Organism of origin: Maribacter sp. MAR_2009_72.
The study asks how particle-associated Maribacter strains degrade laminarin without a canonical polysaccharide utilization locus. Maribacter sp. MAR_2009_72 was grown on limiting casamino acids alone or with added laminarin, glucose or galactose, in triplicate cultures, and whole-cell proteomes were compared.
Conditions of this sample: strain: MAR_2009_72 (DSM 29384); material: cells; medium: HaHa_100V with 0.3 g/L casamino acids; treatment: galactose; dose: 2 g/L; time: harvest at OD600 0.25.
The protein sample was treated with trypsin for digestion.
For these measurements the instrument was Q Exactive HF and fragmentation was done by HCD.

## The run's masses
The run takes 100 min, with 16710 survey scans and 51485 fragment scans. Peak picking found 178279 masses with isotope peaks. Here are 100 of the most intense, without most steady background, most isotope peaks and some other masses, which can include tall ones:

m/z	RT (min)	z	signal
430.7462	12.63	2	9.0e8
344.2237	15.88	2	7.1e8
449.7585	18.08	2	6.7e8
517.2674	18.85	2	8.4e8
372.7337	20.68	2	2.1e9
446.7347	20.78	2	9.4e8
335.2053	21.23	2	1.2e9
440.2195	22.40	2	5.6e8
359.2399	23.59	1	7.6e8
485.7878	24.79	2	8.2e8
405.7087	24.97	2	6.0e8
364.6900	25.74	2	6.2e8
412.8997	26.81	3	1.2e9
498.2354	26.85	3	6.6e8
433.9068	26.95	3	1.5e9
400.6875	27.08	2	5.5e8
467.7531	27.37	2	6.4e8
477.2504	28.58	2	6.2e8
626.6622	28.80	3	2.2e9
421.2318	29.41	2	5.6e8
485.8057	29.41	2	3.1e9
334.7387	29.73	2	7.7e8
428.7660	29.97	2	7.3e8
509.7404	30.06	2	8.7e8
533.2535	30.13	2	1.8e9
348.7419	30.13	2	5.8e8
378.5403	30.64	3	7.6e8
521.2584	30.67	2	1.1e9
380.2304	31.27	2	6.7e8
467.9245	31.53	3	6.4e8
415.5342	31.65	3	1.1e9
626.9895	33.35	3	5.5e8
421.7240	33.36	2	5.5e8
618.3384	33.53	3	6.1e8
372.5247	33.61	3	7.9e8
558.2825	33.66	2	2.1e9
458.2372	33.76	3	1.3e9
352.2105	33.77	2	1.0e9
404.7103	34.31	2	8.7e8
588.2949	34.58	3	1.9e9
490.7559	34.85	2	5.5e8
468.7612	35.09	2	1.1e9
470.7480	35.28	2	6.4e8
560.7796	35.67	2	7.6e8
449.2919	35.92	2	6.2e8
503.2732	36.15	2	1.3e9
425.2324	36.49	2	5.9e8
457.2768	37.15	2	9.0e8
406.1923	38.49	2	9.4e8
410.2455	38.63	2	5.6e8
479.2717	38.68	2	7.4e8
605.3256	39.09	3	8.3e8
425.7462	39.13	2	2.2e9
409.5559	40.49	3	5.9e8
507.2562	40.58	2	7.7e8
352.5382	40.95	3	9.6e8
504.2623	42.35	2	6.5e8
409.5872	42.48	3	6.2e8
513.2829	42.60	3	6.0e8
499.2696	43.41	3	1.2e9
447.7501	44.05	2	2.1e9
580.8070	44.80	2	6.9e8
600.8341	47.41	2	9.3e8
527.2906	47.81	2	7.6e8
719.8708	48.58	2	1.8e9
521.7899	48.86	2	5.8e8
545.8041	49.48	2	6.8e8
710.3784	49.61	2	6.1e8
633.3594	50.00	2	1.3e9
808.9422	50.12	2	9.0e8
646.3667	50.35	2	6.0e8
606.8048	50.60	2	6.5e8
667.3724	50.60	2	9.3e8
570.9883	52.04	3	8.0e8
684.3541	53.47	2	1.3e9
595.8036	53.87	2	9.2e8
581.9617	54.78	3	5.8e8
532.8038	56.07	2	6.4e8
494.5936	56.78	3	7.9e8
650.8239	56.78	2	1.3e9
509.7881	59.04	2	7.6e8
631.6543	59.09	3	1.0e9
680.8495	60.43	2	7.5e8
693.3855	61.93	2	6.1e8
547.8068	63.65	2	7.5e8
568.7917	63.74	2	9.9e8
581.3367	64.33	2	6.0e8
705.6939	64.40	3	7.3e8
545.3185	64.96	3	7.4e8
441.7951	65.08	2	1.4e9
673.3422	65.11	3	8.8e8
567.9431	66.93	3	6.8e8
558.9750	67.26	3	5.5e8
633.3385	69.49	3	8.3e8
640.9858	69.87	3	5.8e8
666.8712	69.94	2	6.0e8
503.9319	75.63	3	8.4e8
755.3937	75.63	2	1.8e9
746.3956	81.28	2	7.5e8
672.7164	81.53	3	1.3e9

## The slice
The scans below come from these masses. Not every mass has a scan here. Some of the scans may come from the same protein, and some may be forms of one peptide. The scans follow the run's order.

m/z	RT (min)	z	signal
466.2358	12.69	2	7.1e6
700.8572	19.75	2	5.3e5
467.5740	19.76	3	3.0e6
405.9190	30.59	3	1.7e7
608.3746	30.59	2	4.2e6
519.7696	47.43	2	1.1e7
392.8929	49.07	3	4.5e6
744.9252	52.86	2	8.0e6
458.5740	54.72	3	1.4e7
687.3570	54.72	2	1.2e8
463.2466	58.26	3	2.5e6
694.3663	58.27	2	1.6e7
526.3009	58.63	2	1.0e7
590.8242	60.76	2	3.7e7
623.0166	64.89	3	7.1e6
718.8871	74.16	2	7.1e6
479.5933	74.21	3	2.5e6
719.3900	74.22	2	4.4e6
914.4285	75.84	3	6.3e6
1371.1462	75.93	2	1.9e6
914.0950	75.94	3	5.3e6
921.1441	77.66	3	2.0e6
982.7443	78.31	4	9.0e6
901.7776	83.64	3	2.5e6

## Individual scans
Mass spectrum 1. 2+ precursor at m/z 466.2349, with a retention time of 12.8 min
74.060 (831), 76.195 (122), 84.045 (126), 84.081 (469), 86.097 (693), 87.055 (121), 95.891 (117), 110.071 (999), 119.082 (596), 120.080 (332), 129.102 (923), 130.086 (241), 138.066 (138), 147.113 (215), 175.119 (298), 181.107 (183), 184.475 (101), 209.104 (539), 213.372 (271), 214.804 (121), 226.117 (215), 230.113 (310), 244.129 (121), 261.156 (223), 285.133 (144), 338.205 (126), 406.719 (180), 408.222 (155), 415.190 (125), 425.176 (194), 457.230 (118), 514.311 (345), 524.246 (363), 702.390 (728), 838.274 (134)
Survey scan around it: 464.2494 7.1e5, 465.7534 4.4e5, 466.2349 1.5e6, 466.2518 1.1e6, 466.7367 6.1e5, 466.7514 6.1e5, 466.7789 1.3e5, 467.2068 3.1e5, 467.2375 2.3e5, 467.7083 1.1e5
Leading candidate: HASEVFNK
Probability correct: 99%
Identified fragments:
74.060 831 unassigned
76.195 122 unassigned
84.045 126 immonium E-H2O
84.081 469 immonium K-NH3
86.097 693 unassigned
87.055 121 immonium N
95.891 117 unassigned
110.071 999 immonium H
119.082 596 unassigned
120.080 332 immonium F
129.102 923 y_1-H2O
130.086 241 y_1-NH3
138.066 138 unassigned
147.113 215 y_1
175.119 298 unassigned
181.107 183 a_2
184.475 101 unassigned
209.104 539 b_2
213.372 271 unassigned
214.804 121 unassigned
226.117 215 unassigned
230.113 310 unassigned
244.129 121 y_2-NH3
261.156 223 y_2
285.133 144 unassigned
338.205 126 unassigned
406.719 180 unassigned
408.222 155 y_3
415.190 125 unassigned
425.176 194 b_4
457.230 118 prec-H2O 2+
514.311 345 unassigned
524.246 363 b_5
702.390 728 unassigned
838.274 134 unassigned

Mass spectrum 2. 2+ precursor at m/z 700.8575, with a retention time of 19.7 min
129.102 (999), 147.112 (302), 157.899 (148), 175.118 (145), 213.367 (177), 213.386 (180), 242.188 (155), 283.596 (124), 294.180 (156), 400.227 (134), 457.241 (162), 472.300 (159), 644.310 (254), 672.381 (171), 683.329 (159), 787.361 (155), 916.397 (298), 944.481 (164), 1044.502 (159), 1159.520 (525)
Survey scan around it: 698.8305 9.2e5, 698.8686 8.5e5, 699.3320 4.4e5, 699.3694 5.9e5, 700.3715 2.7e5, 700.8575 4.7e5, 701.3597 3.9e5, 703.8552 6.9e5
Leading candidate: IKDKEQSDYFK
Probability correct: 99%
Identified fragments:
129.102 999 y_1-H2O
147.112 302 y_1
157.899 148 unassigned
175.118 145 unassigned
213.367 177 unassigned
213.386 180 unassigned
242.188 155 b_2
283.596 124 unassigned
294.180 156 y_2
400.227 134 unassigned
457.241 162 y_3
472.300 159 unassigned
644.310 254 y_10 2+
672.381 171 unassigned
683.329 159 unassigned
787.361 155 y_6
916.397 298 y_7
944.481 164 b_8
1044.502 159 y_8
1159.520 525 y_9

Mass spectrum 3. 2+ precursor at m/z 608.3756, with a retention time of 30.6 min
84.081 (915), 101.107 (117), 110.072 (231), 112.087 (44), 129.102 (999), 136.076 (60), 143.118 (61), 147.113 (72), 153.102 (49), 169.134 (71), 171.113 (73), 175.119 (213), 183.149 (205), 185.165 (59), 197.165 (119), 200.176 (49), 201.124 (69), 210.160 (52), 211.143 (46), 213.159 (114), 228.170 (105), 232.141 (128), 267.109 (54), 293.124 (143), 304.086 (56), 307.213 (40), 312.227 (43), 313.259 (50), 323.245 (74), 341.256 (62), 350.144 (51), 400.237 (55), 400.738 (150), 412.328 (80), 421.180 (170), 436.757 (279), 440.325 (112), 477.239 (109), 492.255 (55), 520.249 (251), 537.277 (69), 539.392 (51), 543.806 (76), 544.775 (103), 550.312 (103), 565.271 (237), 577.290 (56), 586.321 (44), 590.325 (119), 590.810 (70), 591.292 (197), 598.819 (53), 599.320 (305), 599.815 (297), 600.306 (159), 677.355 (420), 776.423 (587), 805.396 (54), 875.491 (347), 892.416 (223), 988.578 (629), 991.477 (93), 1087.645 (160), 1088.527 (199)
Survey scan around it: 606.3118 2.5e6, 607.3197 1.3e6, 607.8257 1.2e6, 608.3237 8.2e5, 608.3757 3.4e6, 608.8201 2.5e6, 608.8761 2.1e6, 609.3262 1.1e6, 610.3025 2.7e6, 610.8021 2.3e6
Leading candidate: KVLVVSITSNR
Probability correct: 99%
Identified fragments:
84.081 915 immonium K-NH3
101.107 117 a_1
110.072 231 unassigned
112.087 44 immonium R-NH3
129.102 999 unassigned
136.076 60 unassigned
143.118 61 unassigned
147.113 72 unassigned
153.102 49 unassigned
169.134 71 unassigned
171.113 73 unassigned
175.119 213 y_1
183.149 205 unassigned
185.165 59 unassigned
197.165 119 unassigned
200.176 49 a_2
201.124 69 unassigned
210.160 52 b_2-H2O
211.143 46 b_2-NH3
213.159 114 unassigned
228.170 105 b_2
232.141 128 unassigned
267.109 54 unassigned
293.124 143 unassigned
304.086 56 unassigned
307.213 40 unassigned
312.227 43 internal VLV
313.259 50 a_3
323.245 74 b_3-H2O
341.256 62 b_3
350.144 51 unassigned
400.237 55 unassigned
400.738 150 unassigned
412.328 80 a_4
421.180 170 unassigned
436.757 279 unassigned
440.325 112 b_4
477.239 109 y_4
492.255 55 unassigned
520.249 251 unassigned
537.277 69 unassigned
539.392 51 b_5
543.806 76 unassigned
544.775 103 unassigned
550.312 103 unassigned
565.271 237 unassigned
577.290 56 unassigned
586.321 44 unassigned
590.325 119 y_5
590.810 70 unassigned
591.292 197 unassigned
598.819 53 unassigned
599.320 305 unassigned
599.815 297 unassigned
600.306 159 unassigned
677.355 420 y_6
776.423 587 y_7
805.396 54 unassigned
875.491 347 y_8
892.416 223 unassigned
988.578 629 y_9
991.477 93 unassigned
1087.645 160 y_10
1088.527 199 unassigned

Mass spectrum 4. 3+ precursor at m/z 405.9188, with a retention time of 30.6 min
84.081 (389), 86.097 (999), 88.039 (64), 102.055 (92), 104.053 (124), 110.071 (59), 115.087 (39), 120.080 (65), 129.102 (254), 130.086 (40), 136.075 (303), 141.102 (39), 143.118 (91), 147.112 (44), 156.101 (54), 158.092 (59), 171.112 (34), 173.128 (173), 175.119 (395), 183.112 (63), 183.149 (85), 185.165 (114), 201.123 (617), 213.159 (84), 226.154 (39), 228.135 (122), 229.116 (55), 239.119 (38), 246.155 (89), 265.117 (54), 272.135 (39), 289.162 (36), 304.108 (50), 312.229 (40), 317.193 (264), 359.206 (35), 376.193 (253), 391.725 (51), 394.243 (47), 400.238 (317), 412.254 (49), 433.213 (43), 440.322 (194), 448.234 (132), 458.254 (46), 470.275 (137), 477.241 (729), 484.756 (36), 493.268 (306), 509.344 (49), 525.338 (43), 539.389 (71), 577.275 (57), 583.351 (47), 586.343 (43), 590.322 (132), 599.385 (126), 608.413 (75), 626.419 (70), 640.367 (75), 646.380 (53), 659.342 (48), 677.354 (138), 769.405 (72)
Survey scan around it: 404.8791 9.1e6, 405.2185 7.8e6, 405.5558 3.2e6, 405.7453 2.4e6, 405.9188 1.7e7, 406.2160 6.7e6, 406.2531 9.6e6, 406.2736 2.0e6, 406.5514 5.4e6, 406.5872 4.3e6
The same neutral mass as scan 3, at another charge and at about the same time. The peaks in common include that scan's b_4, b_5, y_1, y_4, y_5 and y_6.
Leading candidate: KVLVVSITSNR
Probability correct: 99%
Identified fragments:
84.081 389 immonium K-NH3
86.097 999 immonium L/I
88.039 64 unassigned
102.055 92 unassigned
104.053 124 unassigned
110.071 59 unassigned
115.087 39 unassigned
120.080 65 unassigned
129.102 254 unassigned
130.086 40 unassigned
136.075 303 unassigned
141.102 39 unassigned
143.118 91 unassigned
147.112 44 unassigned
156.101 54 unassigned
158.092 59 y_1-NH3
171.112 34 unassigned
173.128 173 internal SI-CO
175.119 395 y_1
183.112 63 internal SI-H2O
183.149 85 unassigned
185.165 114 internal VL-CO
201.123 617 internal SI
213.159 84 internal VL
226.154 39 unassigned
228.135 122 unassigned
229.116 55 unassigned
239.119 38 unassigned
246.155 89 unassigned
265.117 54 unassigned
272.135 39 y_2-NH3
289.162 36 y_2
304.108 50 unassigned
312.229 40 internal VLV
317.193 264 unassigned
359.206 35 unassigned
376.193 253 y_3
391.725 51 unassigned
394.243 47 unassigned
400.238 317 prec-NH3 3+
412.254 49 unassigned
433.213 43 unassigned
440.322 194 b_4
448.234 132 unassigned
458.254 46 unassigned
470.275 137 unassigned
477.241 729 y_4
484.756 36 unassigned
493.268 306 unassigned
509.344 49 unassigned
525.338 43 unassigned
539.389 71 b_5
577.275 57 unassigned
583.351 47 unassigned
586.343 43 unassigned
590.322 132 y_5
599.385 126 unassigned
608.413 75 b_6-H2O
626.419 70 b_6
640.367 75 unassigned
646.380 53 unassigned
659.342 48 y_6-H2O
677.354 138 y_6
769.405 72 unassigned
Another precursor seems to contribute: KPVSLDEMAAR, charge 3, m/z 406.22; its peaks: b_2 226.154, y_2 246.155, y_3 317.193, b_4 412.254, y_4 448.234, b_5 525.338, y_5 577.275, b_6 640.367, b_7 769.405

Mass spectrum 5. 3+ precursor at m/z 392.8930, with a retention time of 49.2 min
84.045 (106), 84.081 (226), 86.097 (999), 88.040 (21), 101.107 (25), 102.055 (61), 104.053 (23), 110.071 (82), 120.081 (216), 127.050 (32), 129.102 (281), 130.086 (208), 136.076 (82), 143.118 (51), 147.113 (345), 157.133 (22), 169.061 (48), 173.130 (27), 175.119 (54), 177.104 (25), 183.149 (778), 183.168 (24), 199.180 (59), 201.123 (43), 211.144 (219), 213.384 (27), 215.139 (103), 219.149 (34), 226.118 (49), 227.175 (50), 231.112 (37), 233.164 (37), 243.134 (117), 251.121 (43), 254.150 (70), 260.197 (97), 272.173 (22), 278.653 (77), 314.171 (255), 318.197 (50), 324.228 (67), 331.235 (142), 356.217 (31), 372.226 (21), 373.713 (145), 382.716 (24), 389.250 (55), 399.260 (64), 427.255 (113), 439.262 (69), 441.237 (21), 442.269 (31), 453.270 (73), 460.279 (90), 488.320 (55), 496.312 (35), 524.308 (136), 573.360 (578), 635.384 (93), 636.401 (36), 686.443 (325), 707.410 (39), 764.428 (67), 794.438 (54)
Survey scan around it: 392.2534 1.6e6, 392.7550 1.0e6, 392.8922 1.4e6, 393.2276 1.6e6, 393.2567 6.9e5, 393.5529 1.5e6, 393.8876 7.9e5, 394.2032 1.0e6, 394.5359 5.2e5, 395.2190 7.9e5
Leading candidate: EGILEFVNKK
Probability correct: 99%
Identified fragments:
84.045 106 immonium E-H2O
84.081 226 immonium K-NH3
86.097 999 immonium L/I
88.040 21 unassigned
101.107 25 immonium K
102.055 61 a_1
104.053 23 unassigned
110.071 82 unassigned
120.081 216 immonium F
127.050 32 unassigned
129.102 281 y_1-H2O
130.086 208 y_1-NH3
136.076 82 unassigned
143.118 51 unassigned
147.113 345 y_1
157.133 22 unassigned
169.061 48 b_2-H2O
173.130 27 unassigned
175.119 54 unassigned
177.104 25 unassigned
183.149 778 unassigned
183.168 24 unassigned
199.180 59 unassigned
201.123 43 unassigned
211.144 219 unassigned
213.384 27 unassigned
215.139 103 unassigned
219.149 34 unassigned
226.118 49 unassigned
227.175 50 unassigned
231.112 37 unassigned
233.164 37 unassigned
243.134 117 unassigned
251.121 43 unassigned
254.150 70 unassigned
260.197 97 unassigned
272.173 22 unassigned
278.653 77 unassigned
314.171 255 unassigned
318.197 50 y_5 2+
324.228 67 unassigned
331.235 142 unassigned
356.217 31 internal ILE
372.226 21 y_3-NH3
373.713 145 y_6-H2O 2+
382.716 24 y_6 2+
389.250 55 y_3
399.260 64 unassigned
427.255 113 unassigned
439.262 69 y_7 2+
441.237 21 unassigned
442.269 31 unassigned
453.270 73 unassigned
460.279 90 unassigned
488.320 55 y_4
496.312 35 unassigned
524.308 136 y_9 2+
573.360 578 unassigned
635.384 93 y_5
636.401 36 unassigned
686.443 325 unassigned
707.410 39 unassigned
764.428 67 y_6
794.438 54 unassigned

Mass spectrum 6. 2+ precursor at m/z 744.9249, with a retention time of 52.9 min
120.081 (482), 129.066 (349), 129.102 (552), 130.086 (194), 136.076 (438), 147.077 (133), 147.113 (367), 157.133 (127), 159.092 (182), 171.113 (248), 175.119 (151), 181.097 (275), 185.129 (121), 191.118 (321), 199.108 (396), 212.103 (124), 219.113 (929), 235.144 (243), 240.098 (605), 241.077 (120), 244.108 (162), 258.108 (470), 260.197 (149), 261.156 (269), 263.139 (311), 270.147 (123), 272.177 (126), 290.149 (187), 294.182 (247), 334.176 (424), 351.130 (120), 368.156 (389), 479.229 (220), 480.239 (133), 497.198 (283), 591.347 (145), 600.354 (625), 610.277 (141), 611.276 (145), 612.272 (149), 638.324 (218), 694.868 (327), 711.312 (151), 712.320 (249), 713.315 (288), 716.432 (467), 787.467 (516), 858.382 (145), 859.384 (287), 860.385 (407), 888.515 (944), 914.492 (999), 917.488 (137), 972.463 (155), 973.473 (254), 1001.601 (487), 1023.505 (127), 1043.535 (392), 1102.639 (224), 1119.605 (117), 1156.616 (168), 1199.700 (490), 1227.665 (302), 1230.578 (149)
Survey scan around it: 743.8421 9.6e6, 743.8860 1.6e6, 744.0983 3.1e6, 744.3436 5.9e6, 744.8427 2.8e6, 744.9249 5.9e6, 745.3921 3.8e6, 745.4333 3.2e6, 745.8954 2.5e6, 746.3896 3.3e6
Leading candidate: FAAPTLTAGNTALLK
Probability correct: 99%
Identified fragments:
120.081 482 immonium F
129.066 349 unassigned
129.102 552 y_1-H2O
130.086 194 y_1-NH3
136.076 438 unassigned
147.077 133 unassigned
147.113 367 y_1
157.133 127 unassigned
159.092 182 unassigned
171.113 248 unassigned
175.119 151 unassigned
181.097 275 unassigned
185.129 121 unassigned
191.118 321 a_2
199.108 396 unassigned
212.103 124 unassigned
219.113 929 b_2
235.144 243 unassigned
240.098 605 unassigned
241.077 120 unassigned
244.108 162 unassigned
258.108 470 unassigned
260.197 149 y_2
261.156 269 unassigned
263.139 311 unassigned
270.147 123 internal APT
272.177 126 unassigned
290.149 187 b_3
294.182 247 unassigned
334.176 424 unassigned
351.130 120 unassigned
368.156 389 unassigned
479.229 220 unassigned
480.239 133 unassigned
497.198 283 unassigned
591.347 145 y_12-H2O 2+
600.354 625 y_12 2+
610.277 141 unassigned
611.276 145 unassigned
612.272 149 unassigned
638.324 218 unassigned
694.868 327 unassigned
711.312 151 unassigned
712.320 249 unassigned
713.315 288 unassigned
716.432 467 y_7
787.467 516 y_8
858.382 145 unassigned
859.384 287 unassigned
860.385 407 unassigned
888.515 944 y_9
914.492 999 unassigned
917.488 137 unassigned
972.463 155 unassigned
973.473 254 unassigned
1001.601 487 y_10
1023.505 127 unassigned
1043.535 392 unassigned
1102.639 224 y_11
1119.605 117 unassigned
1156.616 168 unassigned
1199.700 490 y_12
1227.665 302 unassigned
1230.578 149 unassigned

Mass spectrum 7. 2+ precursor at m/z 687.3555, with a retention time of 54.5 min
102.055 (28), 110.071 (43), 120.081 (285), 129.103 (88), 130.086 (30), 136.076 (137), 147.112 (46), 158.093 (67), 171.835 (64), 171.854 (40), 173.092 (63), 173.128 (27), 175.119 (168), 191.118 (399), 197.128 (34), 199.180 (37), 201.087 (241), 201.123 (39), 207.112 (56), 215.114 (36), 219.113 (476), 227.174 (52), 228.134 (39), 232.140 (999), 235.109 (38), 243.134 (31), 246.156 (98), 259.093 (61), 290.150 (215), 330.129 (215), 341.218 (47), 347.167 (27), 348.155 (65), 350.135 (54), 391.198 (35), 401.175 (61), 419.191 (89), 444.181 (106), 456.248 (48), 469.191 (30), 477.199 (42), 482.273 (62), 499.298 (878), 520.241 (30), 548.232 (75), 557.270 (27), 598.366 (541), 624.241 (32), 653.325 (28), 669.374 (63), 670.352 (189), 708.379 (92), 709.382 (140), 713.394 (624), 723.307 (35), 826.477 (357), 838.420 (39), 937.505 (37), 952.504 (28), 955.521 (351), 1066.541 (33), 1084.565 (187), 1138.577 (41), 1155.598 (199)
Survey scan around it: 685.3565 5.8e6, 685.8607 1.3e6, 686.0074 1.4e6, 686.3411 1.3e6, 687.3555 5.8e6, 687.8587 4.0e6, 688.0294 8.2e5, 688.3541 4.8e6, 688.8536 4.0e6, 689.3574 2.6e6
Leading candidate: AFAEEIDVPLNR
Probability correct: 99%
Identified fragments:
102.055 28 immonium E
110.071 43 unassigned
120.081 285 immonium F
129.103 88 unassigned
130.086 30 unassigned
136.076 137 unassigned
147.112 46 unassigned
158.093 67 y_1-NH3
171.835 64 unassigned
171.854 40 unassigned
173.092 63 internal AE-CO
173.128 27 unassigned
175.119 168 y_1
191.118 399 a_2
197.128 34 internal VP
199.180 37 unassigned
201.087 241 internal AE
201.123 39 unassigned
207.112 56 unassigned
215.114 36 unassigned
219.113 476 b_2
227.174 52 unassigned
228.134 39 internal LN
232.140 999 unassigned
235.109 38 unassigned
243.134 31 internal EI
246.156 98 unassigned
259.093 61 internal EE
290.150 215 b_3
330.129 215 internal AEE
341.218 47 unassigned
347.167 27 unassigned
348.155 65 internal FAE
350.135 54 unassigned
391.198 35 a_4
401.175 61 unassigned
419.191 89 b_4
444.181 106 unassigned
456.248 48 unassigned
469.191 30 unassigned
477.199 42 internal FAEE
482.273 62 y_4-NH3
499.298 878 y_4
520.241 30 a_5
548.232 75 b_5
557.270 27 unassigned
598.366 541 y_5
624.241 32 unassigned
653.325 28 unassigned
669.374 63 unassigned
670.352 189 unassigned
708.379 92 unassigned
709.382 140 unassigned
713.394 624 y_6
723.307 35 unassigned
826.477 357 y_7
838.420 39 unassigned
937.505 37 y_8-H2O
952.504 28 unassigned
955.521 351 y_8
1066.541 33 unassigned
1084.565 187 y_9
1138.577 41 y_10-NH3
1155.598 199 y_10

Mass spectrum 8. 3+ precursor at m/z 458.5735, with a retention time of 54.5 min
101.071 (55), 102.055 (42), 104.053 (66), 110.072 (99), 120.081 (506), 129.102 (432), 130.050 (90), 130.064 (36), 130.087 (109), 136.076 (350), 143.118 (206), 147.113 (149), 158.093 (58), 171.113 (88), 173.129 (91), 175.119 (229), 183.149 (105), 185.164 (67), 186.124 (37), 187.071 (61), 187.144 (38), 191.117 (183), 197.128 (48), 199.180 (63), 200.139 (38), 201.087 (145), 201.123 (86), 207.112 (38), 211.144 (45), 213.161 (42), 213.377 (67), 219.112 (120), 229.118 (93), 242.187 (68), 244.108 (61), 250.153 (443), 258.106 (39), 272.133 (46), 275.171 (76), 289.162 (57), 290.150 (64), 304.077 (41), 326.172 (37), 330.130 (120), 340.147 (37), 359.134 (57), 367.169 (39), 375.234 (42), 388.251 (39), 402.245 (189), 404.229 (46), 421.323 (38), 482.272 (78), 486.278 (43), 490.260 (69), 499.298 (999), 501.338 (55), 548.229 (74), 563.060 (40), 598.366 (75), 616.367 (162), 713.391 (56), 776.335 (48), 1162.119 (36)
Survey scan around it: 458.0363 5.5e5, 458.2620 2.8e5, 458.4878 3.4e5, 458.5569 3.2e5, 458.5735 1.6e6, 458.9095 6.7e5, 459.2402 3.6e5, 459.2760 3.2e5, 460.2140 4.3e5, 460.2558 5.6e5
Same neutral mass as scan 7, in a different charge state and at about the same time. Recurring here: that scan's b_2, b_3, b_5, y_1, y_4, y_5 and y_6.
Leading candidate: AFAEEIDVPLNR
Probability correct: 99%
Identified fragments:
101.071 55 unassigned
102.055 42 immonium E
104.053 66 unassigned
110.072 99 unassigned
120.081 506 immonium F
129.102 432 unassigned
130.050 90 unassigned
130.064 36 unassigned
130.087 109 unassigned
136.076 350 unassigned
143.118 206 unassigned
147.113 149 unassigned
158.093 58 y_1-NH3
171.113 88 unassigned
173.129 91 unassigned
175.119 229 y_1
183.149 105 internal PL-CO
185.164 67 unassigned
186.124 37 unassigned
187.071 61 unassigned
187.144 38 unassigned
191.117 183 a_2
197.128 48 internal VP
199.180 63 unassigned
200.139 38 unassigned
201.087 145 internal AE
201.123 86 internal ID-CO
207.112 38 unassigned
211.144 45 internal PL
213.161 42 unassigned
213.377 67 unassigned
219.112 120 b_2
229.118 93 internal ID
242.187 68 unassigned
244.108 61 unassigned
250.153 443 y_4 2+
258.106 39 unassigned
272.133 46 y_2-NH3
275.171 76 unassigned
289.162 57 y_2
290.150 64 b_3
304.077 41 unassigned
326.172 37 unassigned
330.130 120 internal AEE
340.147 37 unassigned
359.134 57 unassigned
367.169 39 unassigned
375.234 42 unassigned
388.251 39 unassigned
402.245 189 y_3
404.229 46 unassigned
421.323 38 unassigned
482.272 78 y_4-NH3
486.278 43 unassigned
490.260 69 unassigned
499.298 999 y_4
501.338 55 unassigned
548.229 74 b_5
563.060 40 unassigned
598.366 75 y_5
616.367 162 unassigned
713.391 56 y_6
776.335 48 b_7
1162.119 36 unassigned

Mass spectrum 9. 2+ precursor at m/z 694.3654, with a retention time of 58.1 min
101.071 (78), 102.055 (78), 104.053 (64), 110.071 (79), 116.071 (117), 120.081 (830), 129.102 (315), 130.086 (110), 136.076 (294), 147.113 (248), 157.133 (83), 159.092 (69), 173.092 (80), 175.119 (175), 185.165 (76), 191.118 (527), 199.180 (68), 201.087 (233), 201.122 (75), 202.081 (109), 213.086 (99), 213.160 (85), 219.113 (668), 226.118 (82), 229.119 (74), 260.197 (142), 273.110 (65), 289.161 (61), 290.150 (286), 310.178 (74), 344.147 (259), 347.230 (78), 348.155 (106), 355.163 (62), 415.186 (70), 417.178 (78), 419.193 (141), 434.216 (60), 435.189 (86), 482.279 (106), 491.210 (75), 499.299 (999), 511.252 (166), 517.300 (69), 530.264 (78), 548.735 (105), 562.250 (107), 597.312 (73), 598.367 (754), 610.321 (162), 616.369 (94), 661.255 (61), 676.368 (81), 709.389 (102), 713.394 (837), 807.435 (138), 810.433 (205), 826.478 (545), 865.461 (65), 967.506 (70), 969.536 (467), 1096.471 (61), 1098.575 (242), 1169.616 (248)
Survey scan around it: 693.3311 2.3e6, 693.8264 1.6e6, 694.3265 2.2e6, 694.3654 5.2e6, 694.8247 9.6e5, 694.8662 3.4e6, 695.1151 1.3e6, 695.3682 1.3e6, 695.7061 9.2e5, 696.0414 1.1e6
Compared with scan 8, this peptide measures about 14.02 Da heavier. Recurring here: that scan's b_2, b_3, y_1, y_2, y_4, y_5 and y_6. Shifted by that mass: scan 8's b_5 to 562.250.
Leading candidate: AFAEE[Methyl]IDVPLNR
Probability correct: 90%
Identified fragments:
101.071 78 unassigned
102.055 78 immonium E
104.053 64 unassigned
110.071 79 unassigned
116.071 117 unassigned
120.081 830 immonium F
129.102 315 unassigned
130.086 110 unassigned
136.076 294 unassigned
147.113 248 unassigned
157.133 83 unassigned
159.092 69 unassigned
173.092 80 internal AE-CO
175.119 175 y_1
185.165 76 unassigned
191.118 527 a_2
199.180 68 unassigned
201.087 233 internal AE
201.122 75 internal ID-CO
202.081 109 unassigned
213.086 99 unassigned
213.160 85 unassigned
219.113 668 b_2
226.118 82 unassigned
229.119 74 internal ID
260.197 142 unassigned
273.110 65 internal EE[Methyl]
289.161 61 y_2
290.150 286 b_3
310.178 74 unassigned
344.147 259 internal AEE[Methyl]
347.230 78 unassigned
348.155 106 internal FAE
355.163 62 unassigned
415.186 70 unassigned
417.178 78 unassigned
419.193 141 b_4
434.216 60 unassigned
435.189 86 unassigned
482.279 106 unassigned
491.210 75 internal FAEE[Methyl]
499.299 999 y_4
511.252 166 unassigned
517.300 69 unassigned
530.264 78 unassigned
548.735 105 unassigned
562.250 107 b_5
597.312 73 unassigned
598.367 754 y_5
610.321 162 unassigned
616.369 94 unassigned
661.255 61 unassigned
676.368 81 unassigned
709.389 102 unassigned
713.394 837 y_6
807.435 138 unassigned
810.433 205 unassigned
826.478 545 y_7
865.461 65 unassigned
967.506 70 unassigned
969.536 467 y_8
1096.471 61 unassigned
1098.575 242 y_9
1169.616 248 y_10

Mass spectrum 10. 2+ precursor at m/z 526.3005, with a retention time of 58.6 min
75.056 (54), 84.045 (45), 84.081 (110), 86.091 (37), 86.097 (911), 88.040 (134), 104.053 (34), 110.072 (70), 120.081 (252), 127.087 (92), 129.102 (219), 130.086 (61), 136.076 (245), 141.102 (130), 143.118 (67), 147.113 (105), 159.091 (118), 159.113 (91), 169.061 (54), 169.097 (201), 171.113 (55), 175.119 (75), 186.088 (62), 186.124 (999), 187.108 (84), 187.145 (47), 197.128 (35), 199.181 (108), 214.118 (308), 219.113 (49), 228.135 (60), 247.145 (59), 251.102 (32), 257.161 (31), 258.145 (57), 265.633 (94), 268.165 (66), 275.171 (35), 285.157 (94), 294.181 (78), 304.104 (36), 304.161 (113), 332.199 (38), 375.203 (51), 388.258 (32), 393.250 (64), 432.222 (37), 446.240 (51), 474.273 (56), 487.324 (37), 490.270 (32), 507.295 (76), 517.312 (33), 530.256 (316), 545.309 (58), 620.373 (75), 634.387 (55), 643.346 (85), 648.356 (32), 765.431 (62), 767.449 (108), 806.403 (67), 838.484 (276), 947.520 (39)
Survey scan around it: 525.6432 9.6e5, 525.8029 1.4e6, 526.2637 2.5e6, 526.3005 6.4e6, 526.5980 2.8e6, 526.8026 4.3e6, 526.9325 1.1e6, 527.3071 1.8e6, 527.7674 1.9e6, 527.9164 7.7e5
Leading candidate: NVAFINVFK
Probability correct: 99%
Identified fragments:
75.056 54 unassigned
84.045 45 unassigned
84.081 110 immonium K-NH3
86.091 37 unassigned
86.097 911 immonium L/I
88.040 134 unassigned
104.053 34 unassigned
110.072 70 unassigned
120.081 252 immonium F
127.087 92 unassigned
129.102 219 y_1-H2O
130.086 61 y_1-NH3
136.076 245 unassigned
141.102 130 unassigned
143.118 67 internal VA-CO
147.113 105 y_1
159.091 118 unassigned
159.113 91 unassigned
169.061 54 unassigned
169.097 201 unassigned
171.113 55 internal VA
175.119 75 unassigned
186.088 62 unassigned
186.124 999 a_2
187.108 84 unassigned
187.145 47 unassigned
197.128 35 unassigned
199.181 108 unassigned
214.118 308 b_2
219.113 49 internal AF
228.135 60 internal IN
247.145 59 internal VF
251.102 32 unassigned
257.161 31 a_3
258.145 57 unassigned
265.633 94 unassigned
268.165 66 unassigned
275.171 35 unassigned
285.157 94 b_3
294.181 78 y_2
304.104 36 unassigned
304.161 113 unassigned
332.199 38 internal AFI
375.203 51 internal FIN
388.258 32 unassigned
393.250 64 y_3
432.222 37 b_4
446.240 51 internal AFIN
474.273 56 internal FINV
487.324 37 unassigned
490.270 32 y_4-NH3
507.295 76 y_4
517.312 33 a_5
530.256 316 unassigned
545.309 58 b_5
620.373 75 y_5
634.387 55 unassigned
643.346 85 unassigned
648.356 32 unassigned
765.431 62 unassigned
767.449 108 y_6
806.403 67 unassigned
838.484 276 y_7
947.520 39 unassigned

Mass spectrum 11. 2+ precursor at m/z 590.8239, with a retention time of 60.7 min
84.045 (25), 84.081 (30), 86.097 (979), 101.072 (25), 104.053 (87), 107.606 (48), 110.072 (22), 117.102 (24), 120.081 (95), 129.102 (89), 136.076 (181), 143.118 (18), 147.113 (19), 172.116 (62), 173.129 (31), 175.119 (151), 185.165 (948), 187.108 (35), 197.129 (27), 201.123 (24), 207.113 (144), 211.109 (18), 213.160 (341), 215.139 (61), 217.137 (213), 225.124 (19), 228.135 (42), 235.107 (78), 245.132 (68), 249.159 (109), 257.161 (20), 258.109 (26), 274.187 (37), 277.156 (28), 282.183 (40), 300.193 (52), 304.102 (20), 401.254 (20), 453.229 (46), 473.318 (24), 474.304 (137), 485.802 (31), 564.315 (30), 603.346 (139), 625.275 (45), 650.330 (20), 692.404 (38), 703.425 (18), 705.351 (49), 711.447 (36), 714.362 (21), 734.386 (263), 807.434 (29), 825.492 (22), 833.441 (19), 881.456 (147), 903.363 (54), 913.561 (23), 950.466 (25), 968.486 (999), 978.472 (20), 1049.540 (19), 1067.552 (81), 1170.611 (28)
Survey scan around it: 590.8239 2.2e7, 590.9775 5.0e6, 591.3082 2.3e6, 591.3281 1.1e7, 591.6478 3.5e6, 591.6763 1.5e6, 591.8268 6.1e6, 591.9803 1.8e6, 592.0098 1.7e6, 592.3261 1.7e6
Leading candidate: IVSFMESIVR
Probability correct: 99%
Identified fragments:
84.045 25 immonium E-H2O
84.081 30 unassigned
86.097 979 immonium L/I
101.072 25 unassigned
104.053 87 immonium M
107.606 48 unassigned
110.072 22 unassigned
117.102 24 unassigned
120.081 95 immonium F
129.102 89 unassigned
136.076 181 unassigned
143.118 18 unassigned
147.113 19 unassigned
172.116 62 unassigned
173.129 31 internal SI-CO
175.119 151 y_1
185.165 948 a_2
187.108 35 internal VS
197.129 27 unassigned
201.123 24 internal SI
207.113 144 internal SF-CO
211.109 18 unassigned
213.160 341 b_2
215.139 61 unassigned
217.137 213 unassigned
225.124 19 unassigned
228.135 42 unassigned
235.107 78 internal SF
245.132 68 unassigned
249.159 109 unassigned
257.161 20 y_2-NH3
258.109 26 unassigned
274.187 37 y_2
277.156 28 unassigned
282.183 40 b_3-H2O
300.193 52 b_3
304.102 20 unassigned
401.254 20 unassigned
453.229 46 unassigned
473.318 24 unassigned
474.304 137 y_4
485.802 31 unassigned
564.315 30 unassigned
603.346 139 y_5
625.275 45 unassigned
650.330 20 unassigned
692.404 38 unassigned
703.425 18 unassigned
705.351 49 unassigned
711.447 36 unassigned
714.362 21 unassigned
734.386 263 y_6
807.434 29 unassigned
825.492 22 unassigned
833.441 19 unassigned
881.456 147 y_7
903.363 54 unassigned
913.561 23 unassigned
950.466 25 unassigned
968.486 999 y_8
978.472 20 unassigned
1049.540 19 y_9-H2O
1067.552 81 y_9
1170.611 28 unassigned
Another precursor seems to contribute: MLVQESIYDKFIER, charge 3, m/z 590.97; its peaks: b_2 245.132, y_4 564.315, y_5 692.404, y_6 807.434, y_9 1170.611

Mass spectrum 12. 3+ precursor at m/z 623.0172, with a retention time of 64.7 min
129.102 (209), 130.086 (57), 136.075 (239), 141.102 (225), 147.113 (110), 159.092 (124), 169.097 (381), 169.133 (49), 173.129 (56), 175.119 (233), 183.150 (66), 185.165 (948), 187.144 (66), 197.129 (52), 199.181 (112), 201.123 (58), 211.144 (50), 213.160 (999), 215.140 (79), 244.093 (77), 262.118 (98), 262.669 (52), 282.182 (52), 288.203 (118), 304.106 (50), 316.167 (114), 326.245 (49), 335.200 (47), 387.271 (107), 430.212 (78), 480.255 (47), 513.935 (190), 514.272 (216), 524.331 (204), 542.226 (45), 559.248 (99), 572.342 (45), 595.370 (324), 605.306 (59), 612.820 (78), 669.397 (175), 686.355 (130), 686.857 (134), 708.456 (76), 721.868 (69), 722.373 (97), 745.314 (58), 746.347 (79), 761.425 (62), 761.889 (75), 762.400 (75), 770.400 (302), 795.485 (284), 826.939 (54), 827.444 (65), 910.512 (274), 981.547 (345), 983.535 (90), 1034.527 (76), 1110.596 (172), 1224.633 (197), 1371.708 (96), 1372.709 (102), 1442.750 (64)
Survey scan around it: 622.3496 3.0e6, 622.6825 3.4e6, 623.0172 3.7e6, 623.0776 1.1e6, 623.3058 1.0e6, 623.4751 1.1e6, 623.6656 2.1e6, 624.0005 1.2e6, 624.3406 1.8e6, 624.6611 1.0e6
Leading candidate: VIIPAFNEADSIAHVIR picked at isotope +2
Probability correct: 99%
Identified fragments:
129.102 209 unassigned
130.086 57 unassigned
136.075 239 unassigned
141.102 225 internal PA-CO
147.113 110 unassigned
159.092 124 unassigned
169.097 381 internal PA
169.133 49 unassigned
173.129 56 internal SI-CO
175.119 233 y_1
183.150 66 internal IP-CO
185.165 948 a_2
187.144 66 unassigned
197.129 52 unassigned
199.181 112 unassigned
201.123 58 internal SI
211.144 50 internal IP
213.160 999 b_2
215.140 79 unassigned
244.093 77 internal NE
262.118 98 internal FN
262.669 52 y_4 2+
282.182 52 internal IPA
288.203 118 y_2
304.106 50 unassigned
316.167 114 internal PAF
326.245 49 b_3
335.200 47 unassigned
387.271 107 y_3
430.212 78 internal PAFN
480.255 47 unassigned
513.935 190 y_14 3+
514.272 216 y_14 3+ isotope
524.331 204 y_4
542.226 45 unassigned
559.248 99 internal PAFNE
572.342 45 unassigned
595.370 324 y_5
605.306 59 unassigned
612.820 78 y_11 2+
669.397 175 unassigned
686.355 130 y_12 2+
686.857 134 y_12 2+ isotope
708.456 76 y_6
721.868 69 y_13 2+
722.373 97 y_13 2+ isotope
745.314 58 unassigned
746.347 79 unassigned
761.425 62 unassigned
761.889 75 y_14-NH3 2+
762.400 75 unassigned
770.400 302 y_14 2+
795.485 284 y_7
826.939 54 y_15 2+
827.444 65 y_15 2+ isotope
910.512 274 y_8
981.547 345 y_9
983.535 90 unassigned
1034.527 76 unassigned
1110.596 172 y_10
1224.633 197 y_11
1371.708 96 y_12
1372.709 102 y_12 isotope
1442.750 64 y_13

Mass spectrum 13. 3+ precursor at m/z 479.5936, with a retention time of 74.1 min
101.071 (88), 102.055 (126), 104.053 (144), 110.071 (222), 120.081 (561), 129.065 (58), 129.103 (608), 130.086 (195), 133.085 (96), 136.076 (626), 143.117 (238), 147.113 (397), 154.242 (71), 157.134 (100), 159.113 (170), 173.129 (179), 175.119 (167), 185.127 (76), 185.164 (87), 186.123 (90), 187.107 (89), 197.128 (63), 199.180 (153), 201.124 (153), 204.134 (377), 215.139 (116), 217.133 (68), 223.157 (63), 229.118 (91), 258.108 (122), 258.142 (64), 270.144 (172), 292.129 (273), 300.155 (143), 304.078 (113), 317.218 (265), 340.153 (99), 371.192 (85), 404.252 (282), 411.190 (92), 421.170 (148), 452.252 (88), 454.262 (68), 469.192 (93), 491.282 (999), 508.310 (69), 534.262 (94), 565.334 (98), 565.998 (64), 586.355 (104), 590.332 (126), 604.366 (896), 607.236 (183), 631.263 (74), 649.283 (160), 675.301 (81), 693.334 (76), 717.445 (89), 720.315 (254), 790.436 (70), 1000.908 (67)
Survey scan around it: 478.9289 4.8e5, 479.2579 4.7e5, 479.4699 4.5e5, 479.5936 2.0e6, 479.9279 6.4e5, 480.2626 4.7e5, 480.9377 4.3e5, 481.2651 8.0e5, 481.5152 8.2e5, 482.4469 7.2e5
Leading candidate: YQEIDAILSSLGK
Probability correct: 99%
Identified fragments:
101.071 88 immonium Q
102.055 126 immonium E
104.053 144 unassigned
110.071 222 unassigned
120.081 561 unassigned
129.065 58 unassigned
129.103 608 y_1-H2O
130.086 195 y_1-NH3
133.085 96 unassigned
136.076 626 immonium Y
143.117 238 unassigned
147.113 397 y_1
154.242 71 unassigned
157.134 100 internal AI-CO
159.113 170 y_3 2+
173.129 179 internal LS-CO
175.119 167 unassigned
185.127 76 internal AI
185.164 87 unassigned
186.123 90 y_2-H2O
187.107 89 y_2-NH3
197.128 63 unassigned
199.180 153 unassigned
201.124 153 internal LS
204.134 377 y_2
215.139 116 unassigned
217.133 68 unassigned
223.157 63 unassigned
229.118 91 internal ID
258.108 122 internal QE
258.142 64 internal SLG
270.144 172 unassigned
292.129 273 b_2
300.155 143 internal IDA
304.078 113 unassigned
317.218 265 y_3
340.153 99 unassigned
371.192 85 internal QEI
404.252 282 y_4
411.190 92 unassigned
421.170 148 b_3
452.252 88 unassigned
454.262 68 unassigned
469.192 93 unassigned
491.282 999 y_5
508.310 69 unassigned
534.262 94 b_4
565.334 98 unassigned
565.998 64 unassigned
586.355 104 y_6-H2O
590.332 126 unassigned
604.366 896 y_6
607.236 183 unassigned
631.263 74 unassigned
649.283 160 b_5
675.301 81 unassigned
693.334 76 unassigned
717.445 89 y_7
720.315 254 b_6
790.436 70 unassigned
1000.908 67 unassigned

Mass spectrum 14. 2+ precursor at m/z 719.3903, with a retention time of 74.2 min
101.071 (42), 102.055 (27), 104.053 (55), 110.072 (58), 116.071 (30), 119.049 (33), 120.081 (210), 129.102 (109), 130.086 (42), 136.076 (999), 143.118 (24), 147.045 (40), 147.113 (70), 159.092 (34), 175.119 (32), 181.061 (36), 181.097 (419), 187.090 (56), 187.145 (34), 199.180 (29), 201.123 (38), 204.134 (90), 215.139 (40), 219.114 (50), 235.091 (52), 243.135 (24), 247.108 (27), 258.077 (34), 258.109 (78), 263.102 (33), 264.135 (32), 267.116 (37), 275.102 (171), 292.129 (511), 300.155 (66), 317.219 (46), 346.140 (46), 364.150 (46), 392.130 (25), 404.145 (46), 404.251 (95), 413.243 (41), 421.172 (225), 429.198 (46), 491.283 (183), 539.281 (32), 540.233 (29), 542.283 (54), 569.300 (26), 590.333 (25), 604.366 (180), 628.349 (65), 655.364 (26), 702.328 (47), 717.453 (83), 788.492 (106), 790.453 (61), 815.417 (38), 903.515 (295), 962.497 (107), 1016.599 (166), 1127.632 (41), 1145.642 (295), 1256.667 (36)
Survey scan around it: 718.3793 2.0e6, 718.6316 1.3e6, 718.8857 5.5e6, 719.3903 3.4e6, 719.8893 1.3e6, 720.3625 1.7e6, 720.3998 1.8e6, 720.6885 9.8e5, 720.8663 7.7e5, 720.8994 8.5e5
Leading candidate: YQEIDAILSSLGK picked at isotope +1
Probability correct: 99%
Identified fragments:
101.071 42 immonium Q
102.055 27 immonium E
104.053 55 unassigned
110.072 58 unassigned
116.071 30 unassigned
119.049 33 unassigned
120.081 210 unassigned
129.102 109 y_1-H2O
130.086 42 y_1-NH3
136.076 999 immonium Y
143.118 24 unassigned
147.045 40 unassigned
147.113 70 y_1
159.092 34 unassigned
175.119 32 unassigned
181.061 36 unassigned
181.097 419 unassigned
187.090 56 unassigned
187.145 34 unassigned
199.180 29 unassigned
201.123 38 internal LS
204.134 90 y_2
215.139 40 internal EI-CO
219.114 50 unassigned
235.091 52 unassigned
243.135 24 internal EI
247.108 27 unassigned
258.077 34 unassigned
258.109 78 internal QE
263.102 33 unassigned
264.135 32 a_2
267.116 37 unassigned
275.102 171 b_2-NH3
292.129 511 b_2
300.155 66 internal IDA
317.219 46 y_3
346.140 46 unassigned
364.150 46 unassigned
392.130 25 unassigned
404.145 46 b_3-NH3
404.251 95 y_4
413.243 41 internal IDAI
421.172 225 b_3
429.198 46 internal EIDA
491.283 183 y_5
539.281 32 unassigned
540.233 29 unassigned
542.283 54 unassigned
569.300 26 unassigned
590.333 25 unassigned
604.366 180 y_6
628.349 65 y_12-H2O 2+
655.364 26 unassigned
702.328 47 unassigned
717.453 83 y_7
788.492 106 y_8
790.453 61 unassigned
815.417 38 unassigned
903.515 295 y_9
962.497 107 unassigned
1016.599 166 y_10
1127.632 41 y_11-H2O
1145.642 295 y_11
1256.667 36 y_12-NH3

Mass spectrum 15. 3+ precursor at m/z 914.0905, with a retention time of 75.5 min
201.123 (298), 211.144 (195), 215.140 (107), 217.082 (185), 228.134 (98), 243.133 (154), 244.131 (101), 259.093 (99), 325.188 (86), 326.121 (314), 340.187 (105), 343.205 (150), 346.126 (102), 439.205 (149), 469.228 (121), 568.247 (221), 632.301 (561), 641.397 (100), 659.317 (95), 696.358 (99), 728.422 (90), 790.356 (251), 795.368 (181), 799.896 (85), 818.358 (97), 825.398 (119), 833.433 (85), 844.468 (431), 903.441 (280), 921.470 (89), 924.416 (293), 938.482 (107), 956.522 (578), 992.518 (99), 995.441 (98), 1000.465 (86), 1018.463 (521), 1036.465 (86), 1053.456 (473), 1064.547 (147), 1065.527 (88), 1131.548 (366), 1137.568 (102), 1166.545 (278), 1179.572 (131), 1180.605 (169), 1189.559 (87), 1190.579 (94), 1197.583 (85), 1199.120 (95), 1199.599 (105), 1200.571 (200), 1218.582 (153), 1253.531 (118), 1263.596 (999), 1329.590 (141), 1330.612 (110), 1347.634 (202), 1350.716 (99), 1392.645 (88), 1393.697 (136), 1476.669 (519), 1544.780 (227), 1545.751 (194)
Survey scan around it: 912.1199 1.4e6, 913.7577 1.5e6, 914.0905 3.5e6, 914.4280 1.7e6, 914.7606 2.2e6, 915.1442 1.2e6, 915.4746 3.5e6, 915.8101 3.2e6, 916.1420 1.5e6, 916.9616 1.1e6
Leading candidate: ADNDTYPLDDGAVTLDGYPFGTVPAR
Probability correct: 60%
Identified fragments:
201.123 298 unassigned
211.144 195 unassigned
215.140 107 unassigned
217.082 185 unassigned
228.134 98 unassigned
243.133 154 unassigned
244.131 101 unassigned
259.093 99 unassigned
325.188 86 unassigned
326.121 314 unassigned
340.187 105 unassigned
343.205 150 y_3
346.126 102 unassigned
439.205 149 unassigned
469.228 121 unassigned
568.247 221 unassigned
632.301 561 unassigned
641.397 100 unassigned
659.317 95 unassigned
696.358 99 unassigned
728.422 90 unassigned
790.356 251 unassigned
795.368 181 unassigned
799.896 85 unassigned
818.358 97 unassigned
825.398 119 unassigned
833.433 85 unassigned
844.468 431 y_8
903.441 280 unassigned
921.470 89 unassigned
924.416 293 unassigned
938.482 107 unassigned
956.522 578 unassigned
992.518 99 unassigned
995.441 98 unassigned
1000.465 86 unassigned
1018.463 521 unassigned
1036.465 86 unassigned
1053.456 473 unassigned
1064.547 147 y_10
1065.527 88 unassigned
1131.548 366 unassigned
1137.568 102 unassigned
1166.545 278 unassigned
1179.572 131 y_11
1180.605 169 unassigned
1189.559 87 unassigned
1190.579 94 unassigned
1197.583 85 unassigned
1199.120 95 unassigned
1199.599 105 unassigned
1200.571 200 unassigned
1218.582 153 unassigned
1253.531 118 unassigned
1263.596 999 unassigned
1329.590 141 unassigned
1330.612 110 unassigned
1347.634 202 unassigned
1350.716 99 unassigned
1392.645 88 unassigned
1393.697 136 y_13
1476.669 519 unassigned
1544.780 227 unassigned
1545.751 194 unassigned

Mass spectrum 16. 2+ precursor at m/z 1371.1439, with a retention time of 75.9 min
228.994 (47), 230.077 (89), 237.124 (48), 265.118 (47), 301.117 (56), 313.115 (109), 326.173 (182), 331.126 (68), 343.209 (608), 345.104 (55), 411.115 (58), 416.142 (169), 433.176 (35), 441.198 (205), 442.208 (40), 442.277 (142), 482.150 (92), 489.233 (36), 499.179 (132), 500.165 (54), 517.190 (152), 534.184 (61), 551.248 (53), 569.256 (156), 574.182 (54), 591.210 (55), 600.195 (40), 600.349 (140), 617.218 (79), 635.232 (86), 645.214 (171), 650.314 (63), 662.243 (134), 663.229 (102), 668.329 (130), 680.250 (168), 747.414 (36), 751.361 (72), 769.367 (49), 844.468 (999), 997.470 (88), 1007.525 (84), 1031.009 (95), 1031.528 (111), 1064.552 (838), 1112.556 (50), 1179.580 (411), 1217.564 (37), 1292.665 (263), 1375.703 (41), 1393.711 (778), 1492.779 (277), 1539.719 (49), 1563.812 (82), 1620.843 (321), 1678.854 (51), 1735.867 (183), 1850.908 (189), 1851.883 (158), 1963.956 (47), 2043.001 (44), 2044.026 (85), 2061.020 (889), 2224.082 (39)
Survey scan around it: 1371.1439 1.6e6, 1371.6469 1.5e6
Leading candidate: ADNDTYPLDDGAVTLDGYPFGTVPAR picked at isotope +1
Probability correct: 99%
Identified fragments:
228.994 47 unassigned
230.077 89 internal DN
237.124 48 internal TY-CO
265.118 47 internal TY
301.117 56 b_3
313.115 109 internal NDT-H2O
326.173 182 internal PLD
331.126 68 internal NDT
343.209 608 y_3
345.104 55 internal DND
411.115 58 unassigned
416.142 169 b_4
433.176 35 unassigned
441.198 205 internal PLDD
442.208 40 unassigned
442.277 142 y_4
482.150 92 unassigned
489.233 36 internal YPLD
499.179 132 b_5-H2O
500.165 54 b_5-NH3
517.190 152 b_5
534.184 61 unassigned
551.248 53 unassigned
569.256 156 internal PLDDGA
574.182 54 unassigned
591.210 55 unassigned
600.195 40 unassigned
600.349 140 y_6
617.218 79 unassigned
635.232 86 unassigned
645.214 171 unassigned
650.314 63 unassigned
662.243 134 b_6-H2O
663.229 102 b_6-NH3
668.329 130 unassigned
680.250 168 b_6
747.414 36 y_7
751.361 72 unassigned
769.367 49 unassigned
844.468 999 y_8
997.470 88 unassigned
1007.525 84 y_9
1031.009 95 y_20 2+
1031.528 111 unassigned
1064.552 838 y_10
1112.556 50 y_21 2+
1179.580 411 y_11
1217.564 37 unassigned
1292.665 263 y_12
1375.703 41 y_13-H2O
1393.711 778 y_13
1492.779 277 y_14
1539.719 49 unassigned
1563.812 82 y_15
1620.843 321 y_16
1678.854 51 unassigned
1735.867 183 y_17
1850.908 189 y_18
1851.883 158 unassigned
1963.956 47 y_19
2043.001 44 y_20-H2O
2044.026 85 y_20-NH3
2061.020 889 y_20
2224.082 39 y_21

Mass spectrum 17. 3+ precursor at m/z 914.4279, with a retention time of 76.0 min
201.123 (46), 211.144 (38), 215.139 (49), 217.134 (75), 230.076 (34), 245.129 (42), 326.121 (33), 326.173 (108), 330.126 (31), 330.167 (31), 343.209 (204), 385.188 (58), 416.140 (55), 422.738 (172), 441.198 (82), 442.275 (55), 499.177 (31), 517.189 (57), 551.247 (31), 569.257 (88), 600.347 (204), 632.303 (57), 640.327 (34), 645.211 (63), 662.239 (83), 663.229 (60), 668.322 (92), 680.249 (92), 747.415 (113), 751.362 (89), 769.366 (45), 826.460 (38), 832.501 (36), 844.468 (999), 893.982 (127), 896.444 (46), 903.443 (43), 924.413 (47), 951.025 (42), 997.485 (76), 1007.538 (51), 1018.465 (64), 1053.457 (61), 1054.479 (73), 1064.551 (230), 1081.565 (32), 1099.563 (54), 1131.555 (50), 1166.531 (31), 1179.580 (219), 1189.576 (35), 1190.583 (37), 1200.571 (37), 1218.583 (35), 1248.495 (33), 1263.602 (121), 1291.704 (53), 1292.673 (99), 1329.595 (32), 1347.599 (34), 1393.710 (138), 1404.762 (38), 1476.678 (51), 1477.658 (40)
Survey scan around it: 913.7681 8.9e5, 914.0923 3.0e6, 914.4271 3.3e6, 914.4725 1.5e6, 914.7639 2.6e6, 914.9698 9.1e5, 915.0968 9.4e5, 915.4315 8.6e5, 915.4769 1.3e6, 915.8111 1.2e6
Leading candidate: ADNDTYPLDDGAVTLDGYPFGTVPAR picked at isotope +1
Probability correct: 99%
Identified fragments:
201.123 46 internal VT
211.144 38 internal PL
215.139 49 internal TL
217.134 75 internal PF-CO
230.076 34 internal DN
245.129 42 internal PF
326.121 33 unassigned
326.173 108 internal PLD
330.126 31 unassigned
330.167 31 internal TLD
343.209 204 y_3
385.188 58 unassigned
416.140 55 b_4
422.738 172 y_8 2+
441.198 82 internal PLDD
442.275 55 y_4
499.177 31 b_5-H2O
517.189 57 b_5
551.247 31 unassigned
569.257 88 internal PLDDGA
600.347 204 y_6
632.303 57 unassigned
640.327 34 unassigned
645.211 63 unassigned
662.239 83 b_6-H2O
663.229 60 b_6-NH3
668.322 92 unassigned
680.249 92 b_6
747.415 113 y_7
751.362 89 unassigned
769.366 45 unassigned
826.460 38 y_8-H2O
832.501 36 unassigned
844.468 999 y_8
893.982 127 unassigned
896.444 46 unassigned
903.443 43 unassigned
924.413 47 unassigned
951.025 42 unassigned
997.485 76 unassigned
1007.538 51 y_9
1018.465 64 unassigned
1053.457 61 unassigned
1054.479 73 unassigned
1064.551 230 y_10
1081.565 32 unassigned
1099.563 54 unassigned
1131.555 50 unassigned
1166.531 31 unassigned
1179.580 219 y_11
1189.576 35 unassigned
1190.583 37 unassigned
1200.571 37 unassigned
1218.583 35 unassigned
1248.495 33 b_12
1263.602 121 unassigned
1291.704 53 unassigned
1292.673 99 y_12
1329.595 32 unassigned
1347.599 34 unassigned
1393.710 138 y_13
1404.762 38 unassigned
1476.678 51 unassigned
1477.658 40 unassigned

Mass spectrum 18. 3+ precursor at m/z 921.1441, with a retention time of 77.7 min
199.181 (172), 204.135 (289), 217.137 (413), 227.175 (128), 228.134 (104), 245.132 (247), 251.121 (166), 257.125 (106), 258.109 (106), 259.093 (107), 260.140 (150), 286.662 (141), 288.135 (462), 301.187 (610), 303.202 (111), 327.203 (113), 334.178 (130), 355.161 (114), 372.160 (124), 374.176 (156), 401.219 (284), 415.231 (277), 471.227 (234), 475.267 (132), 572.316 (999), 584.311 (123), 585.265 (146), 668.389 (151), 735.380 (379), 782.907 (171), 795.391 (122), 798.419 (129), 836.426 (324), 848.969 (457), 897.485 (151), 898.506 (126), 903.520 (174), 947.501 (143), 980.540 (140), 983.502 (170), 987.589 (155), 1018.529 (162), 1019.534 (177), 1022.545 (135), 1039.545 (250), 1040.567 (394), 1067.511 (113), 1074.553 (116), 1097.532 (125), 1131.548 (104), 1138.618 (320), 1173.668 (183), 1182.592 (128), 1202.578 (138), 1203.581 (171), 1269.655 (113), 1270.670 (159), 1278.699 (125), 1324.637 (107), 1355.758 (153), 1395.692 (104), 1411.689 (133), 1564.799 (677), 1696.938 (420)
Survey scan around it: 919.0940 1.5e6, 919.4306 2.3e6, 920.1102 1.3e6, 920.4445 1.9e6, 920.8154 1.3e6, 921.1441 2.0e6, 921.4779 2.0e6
Leading candidate: MLEEEGIYVPMITTLHGTDITLVGK picked at isotope +1
Probability correct: 90%
Identified fragments:
199.181 172 unassigned
204.135 289 y_2
217.137 413 a_2
227.175 128 unassigned
228.134 104 unassigned
245.132 247 b_2
251.121 166 unassigned
257.125 106 unassigned
258.109 106 unassigned
259.093 107 unassigned
260.140 150 unassigned
286.662 141 unassigned
288.135 462 unassigned
301.187 610 unassigned
303.202 111 y_3
327.203 113 unassigned
334.178 130 internal GIY
355.161 114 unassigned
372.160 124 unassigned
374.176 156 b_3
401.219 284 unassigned
415.231 277 y_8-NH3 2+
471.227 234 unassigned
475.267 132 unassigned
572.316 999 unassigned
584.311 123 unassigned
585.265 146 unassigned
668.389 151 unassigned
735.380 379 unassigned
782.907 171 unassigned
795.391 122 unassigned
798.419 129 unassigned
836.426 324 unassigned
848.969 457 y_16 2+
897.485 151 unassigned
898.506 126 y_17 2+
903.520 174 y_9
947.501 143 unassigned
980.540 140 unassigned
983.502 170 unassigned
987.589 155 unassigned
1018.529 162 unassigned
1019.534 177 unassigned
1022.545 135 unassigned
1039.545 250 unassigned
1040.567 394 y_10
1067.511 113 unassigned
1074.553 116 unassigned
1097.532 125 unassigned
1131.548 104 unassigned
1138.618 320 unassigned
1173.668 183 unassigned
1182.592 128 unassigned
1202.578 138 unassigned
1203.581 171 unassigned
1269.655 113 unassigned
1270.670 159 unassigned
1278.699 125 unassigned
1324.637 107 unassigned
1355.758 153 y_13
1395.692 104 unassigned
1411.689 133 unassigned
1564.799 677 unassigned
1696.938 420 y_16

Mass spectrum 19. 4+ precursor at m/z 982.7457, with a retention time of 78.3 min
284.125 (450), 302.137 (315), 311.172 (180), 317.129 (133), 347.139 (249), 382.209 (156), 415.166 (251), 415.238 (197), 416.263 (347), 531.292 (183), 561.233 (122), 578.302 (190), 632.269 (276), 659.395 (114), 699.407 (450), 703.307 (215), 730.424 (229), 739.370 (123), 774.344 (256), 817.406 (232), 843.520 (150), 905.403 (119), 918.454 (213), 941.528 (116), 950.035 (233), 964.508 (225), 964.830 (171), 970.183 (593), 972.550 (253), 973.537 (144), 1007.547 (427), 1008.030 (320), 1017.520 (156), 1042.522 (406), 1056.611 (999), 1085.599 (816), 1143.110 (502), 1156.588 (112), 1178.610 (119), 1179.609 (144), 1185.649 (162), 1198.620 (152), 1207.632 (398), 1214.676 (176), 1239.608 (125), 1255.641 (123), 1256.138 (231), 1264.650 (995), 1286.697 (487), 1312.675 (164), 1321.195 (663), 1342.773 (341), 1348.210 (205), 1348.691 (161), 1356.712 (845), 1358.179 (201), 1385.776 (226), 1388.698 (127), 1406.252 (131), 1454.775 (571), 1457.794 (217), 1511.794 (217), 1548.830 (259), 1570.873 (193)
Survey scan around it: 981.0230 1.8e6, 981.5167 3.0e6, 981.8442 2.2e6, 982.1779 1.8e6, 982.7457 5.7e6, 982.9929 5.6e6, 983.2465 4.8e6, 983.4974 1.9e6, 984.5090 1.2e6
Leading candidate: not identified

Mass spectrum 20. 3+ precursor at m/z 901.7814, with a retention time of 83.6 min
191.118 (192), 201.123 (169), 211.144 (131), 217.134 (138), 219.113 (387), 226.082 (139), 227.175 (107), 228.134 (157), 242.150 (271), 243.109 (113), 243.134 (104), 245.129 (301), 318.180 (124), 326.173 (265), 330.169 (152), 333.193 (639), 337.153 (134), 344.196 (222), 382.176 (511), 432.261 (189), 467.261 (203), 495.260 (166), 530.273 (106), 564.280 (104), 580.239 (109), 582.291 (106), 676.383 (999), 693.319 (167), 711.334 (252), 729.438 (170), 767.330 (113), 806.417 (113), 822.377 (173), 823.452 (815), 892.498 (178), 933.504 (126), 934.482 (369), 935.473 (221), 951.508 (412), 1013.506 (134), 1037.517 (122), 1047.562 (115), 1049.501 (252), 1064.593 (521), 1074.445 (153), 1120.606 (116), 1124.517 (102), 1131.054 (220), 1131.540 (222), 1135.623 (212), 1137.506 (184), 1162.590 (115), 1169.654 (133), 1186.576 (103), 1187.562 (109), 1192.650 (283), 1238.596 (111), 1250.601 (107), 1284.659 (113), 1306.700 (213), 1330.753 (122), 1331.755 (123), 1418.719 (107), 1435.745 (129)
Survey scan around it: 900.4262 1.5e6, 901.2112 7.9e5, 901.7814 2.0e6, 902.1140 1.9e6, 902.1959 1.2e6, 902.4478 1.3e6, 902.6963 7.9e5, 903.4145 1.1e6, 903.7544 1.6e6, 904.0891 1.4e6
Leading candidate: FAYLSEIEDSIENGALQFPFVWK
Probability correct: 99%
Identified fragments:
191.118 192 a_2
201.123 169 internal LS
211.144 131 unassigned
217.134 138 internal FP-CO
219.113 387 b_2
226.082 139 unassigned
227.175 107 unassigned
228.134 157 unassigned
242.150 271 internal LQ
243.109 113 internal NGA
243.134 104 internal EI
245.129 301 internal FP
318.180 124 unassigned
326.173 265 unassigned
330.169 152 internal LSE
333.193 639 y_2
337.153 134 unassigned
344.196 222 internal PFV
382.176 511 b_3
432.261 189 y_3
467.261 203 unassigned
495.260 166 b_4
530.273 106 internal PFVW
564.280 104 b_5-H2O
580.239 109 unassigned
582.291 106 b_5
676.383 999 y_5
693.319 167 b_6-H2O
711.334 252 b_6
729.438 170 unassigned
767.330 113 unassigned
806.417 113 b_7-H2O
822.377 173 unassigned
823.452 815 y_6
892.498 178 unassigned
933.504 126 unassigned
934.482 369 y_7-NH3
935.473 221 unassigned
951.508 412 y_7
1013.506 134 unassigned
1037.517 122 unassigned
1047.562 115 y_8-NH3
1049.501 252 unassigned
1064.593 521 y_8
1074.445 153 unassigned
1120.606 116 unassigned
1124.517 102 unassigned
1131.054 220 unassigned
1131.540 222 unassigned
1135.623 212 y_9
1137.506 184 b_10-H2O
1162.590 115 unassigned
1169.654 133 unassigned
1186.576 103 unassigned
1187.562 109 unassigned
1192.650 283 y_10
1238.596 111 unassigned
1250.601 107 b_11-H2O
1284.659 113 unassigned
1306.700 213 y_11
1330.753 122 unassigned
1331.755 123 unassigned
1418.719 107 y_12-NH3
1435.745 129 y_12

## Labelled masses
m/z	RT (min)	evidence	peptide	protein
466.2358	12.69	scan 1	HASEVFNK	-
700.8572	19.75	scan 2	IKDKEQSDYFK	-
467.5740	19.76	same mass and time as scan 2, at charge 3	IKDKEQSDYFK	-
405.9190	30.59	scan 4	KVLVVSITSNR	-
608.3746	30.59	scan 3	KVLVVSITSNR	-
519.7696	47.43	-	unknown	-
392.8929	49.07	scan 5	EGILEFVNKK	Succinate-semialdehyde dehydrogenase / glutarate-semialdehyde dehydrogenase (A0ABY0UXR9)
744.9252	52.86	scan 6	FAAPTLTAGNTALLK	Succinate-semialdehyde dehydrogenase / glutarate-semialdehyde dehydrogenase (A0ABY0UXR9)
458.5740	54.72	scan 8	AFAEEIDVPLNR	-
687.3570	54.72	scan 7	AFAEEIDVPLNR	-
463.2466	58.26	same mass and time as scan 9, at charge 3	AFAEE[Methyl]IDVPLNR	-
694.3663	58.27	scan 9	AFAEE[Methyl]IDVPLNR	-
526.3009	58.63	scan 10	NVAFINVFK	-
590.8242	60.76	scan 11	IVSFMESIVR	-
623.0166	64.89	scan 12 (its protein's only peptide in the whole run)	VIIPAFNEADSIAHVIR picked at isotope +2	Glycosyltransferase family 2 protein (A0ABU7IUD6) (rests on one peptide)
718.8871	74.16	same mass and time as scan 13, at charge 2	YQEIDAILSSLGK	-
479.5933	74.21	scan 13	YQEIDAILSSLGK	-
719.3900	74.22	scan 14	YQEIDAILSSLGK picked at isotope +1	-
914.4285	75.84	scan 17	ADNDTYPLDDGAVTLDGYPFGTVPAR picked at isotope +1	-
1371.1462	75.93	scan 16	ADNDTYPLDDGAVTLDGYPFGTVPAR picked at isotope +1	-
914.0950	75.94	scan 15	ADNDTYPLDDGAVTLDGYPFGTVPAR (uncertain)	-
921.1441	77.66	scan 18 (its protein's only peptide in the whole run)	MLEEEGIYVPMITTLHGTDITLVGK picked at isotope +1	N-acetyl-alpha-D-glucosaminyl L-malate synthase BshA (A0A1H4QBU9) (rests on one peptide)
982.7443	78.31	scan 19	unknown	-
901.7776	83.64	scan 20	FAYLSEIEDSIENGALQFPFVWK	-

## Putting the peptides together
- Scans 5 and 6: 2 peptides of Succinate-semialdehyde dehydrogenase / glutarate-semialdehyde dehydrogenase (SAMN05192545_3486, A0ABY0UXR9, Maribacter dokdonensis). These scans cover residues 141-155 and 438-447 of its 453 residues.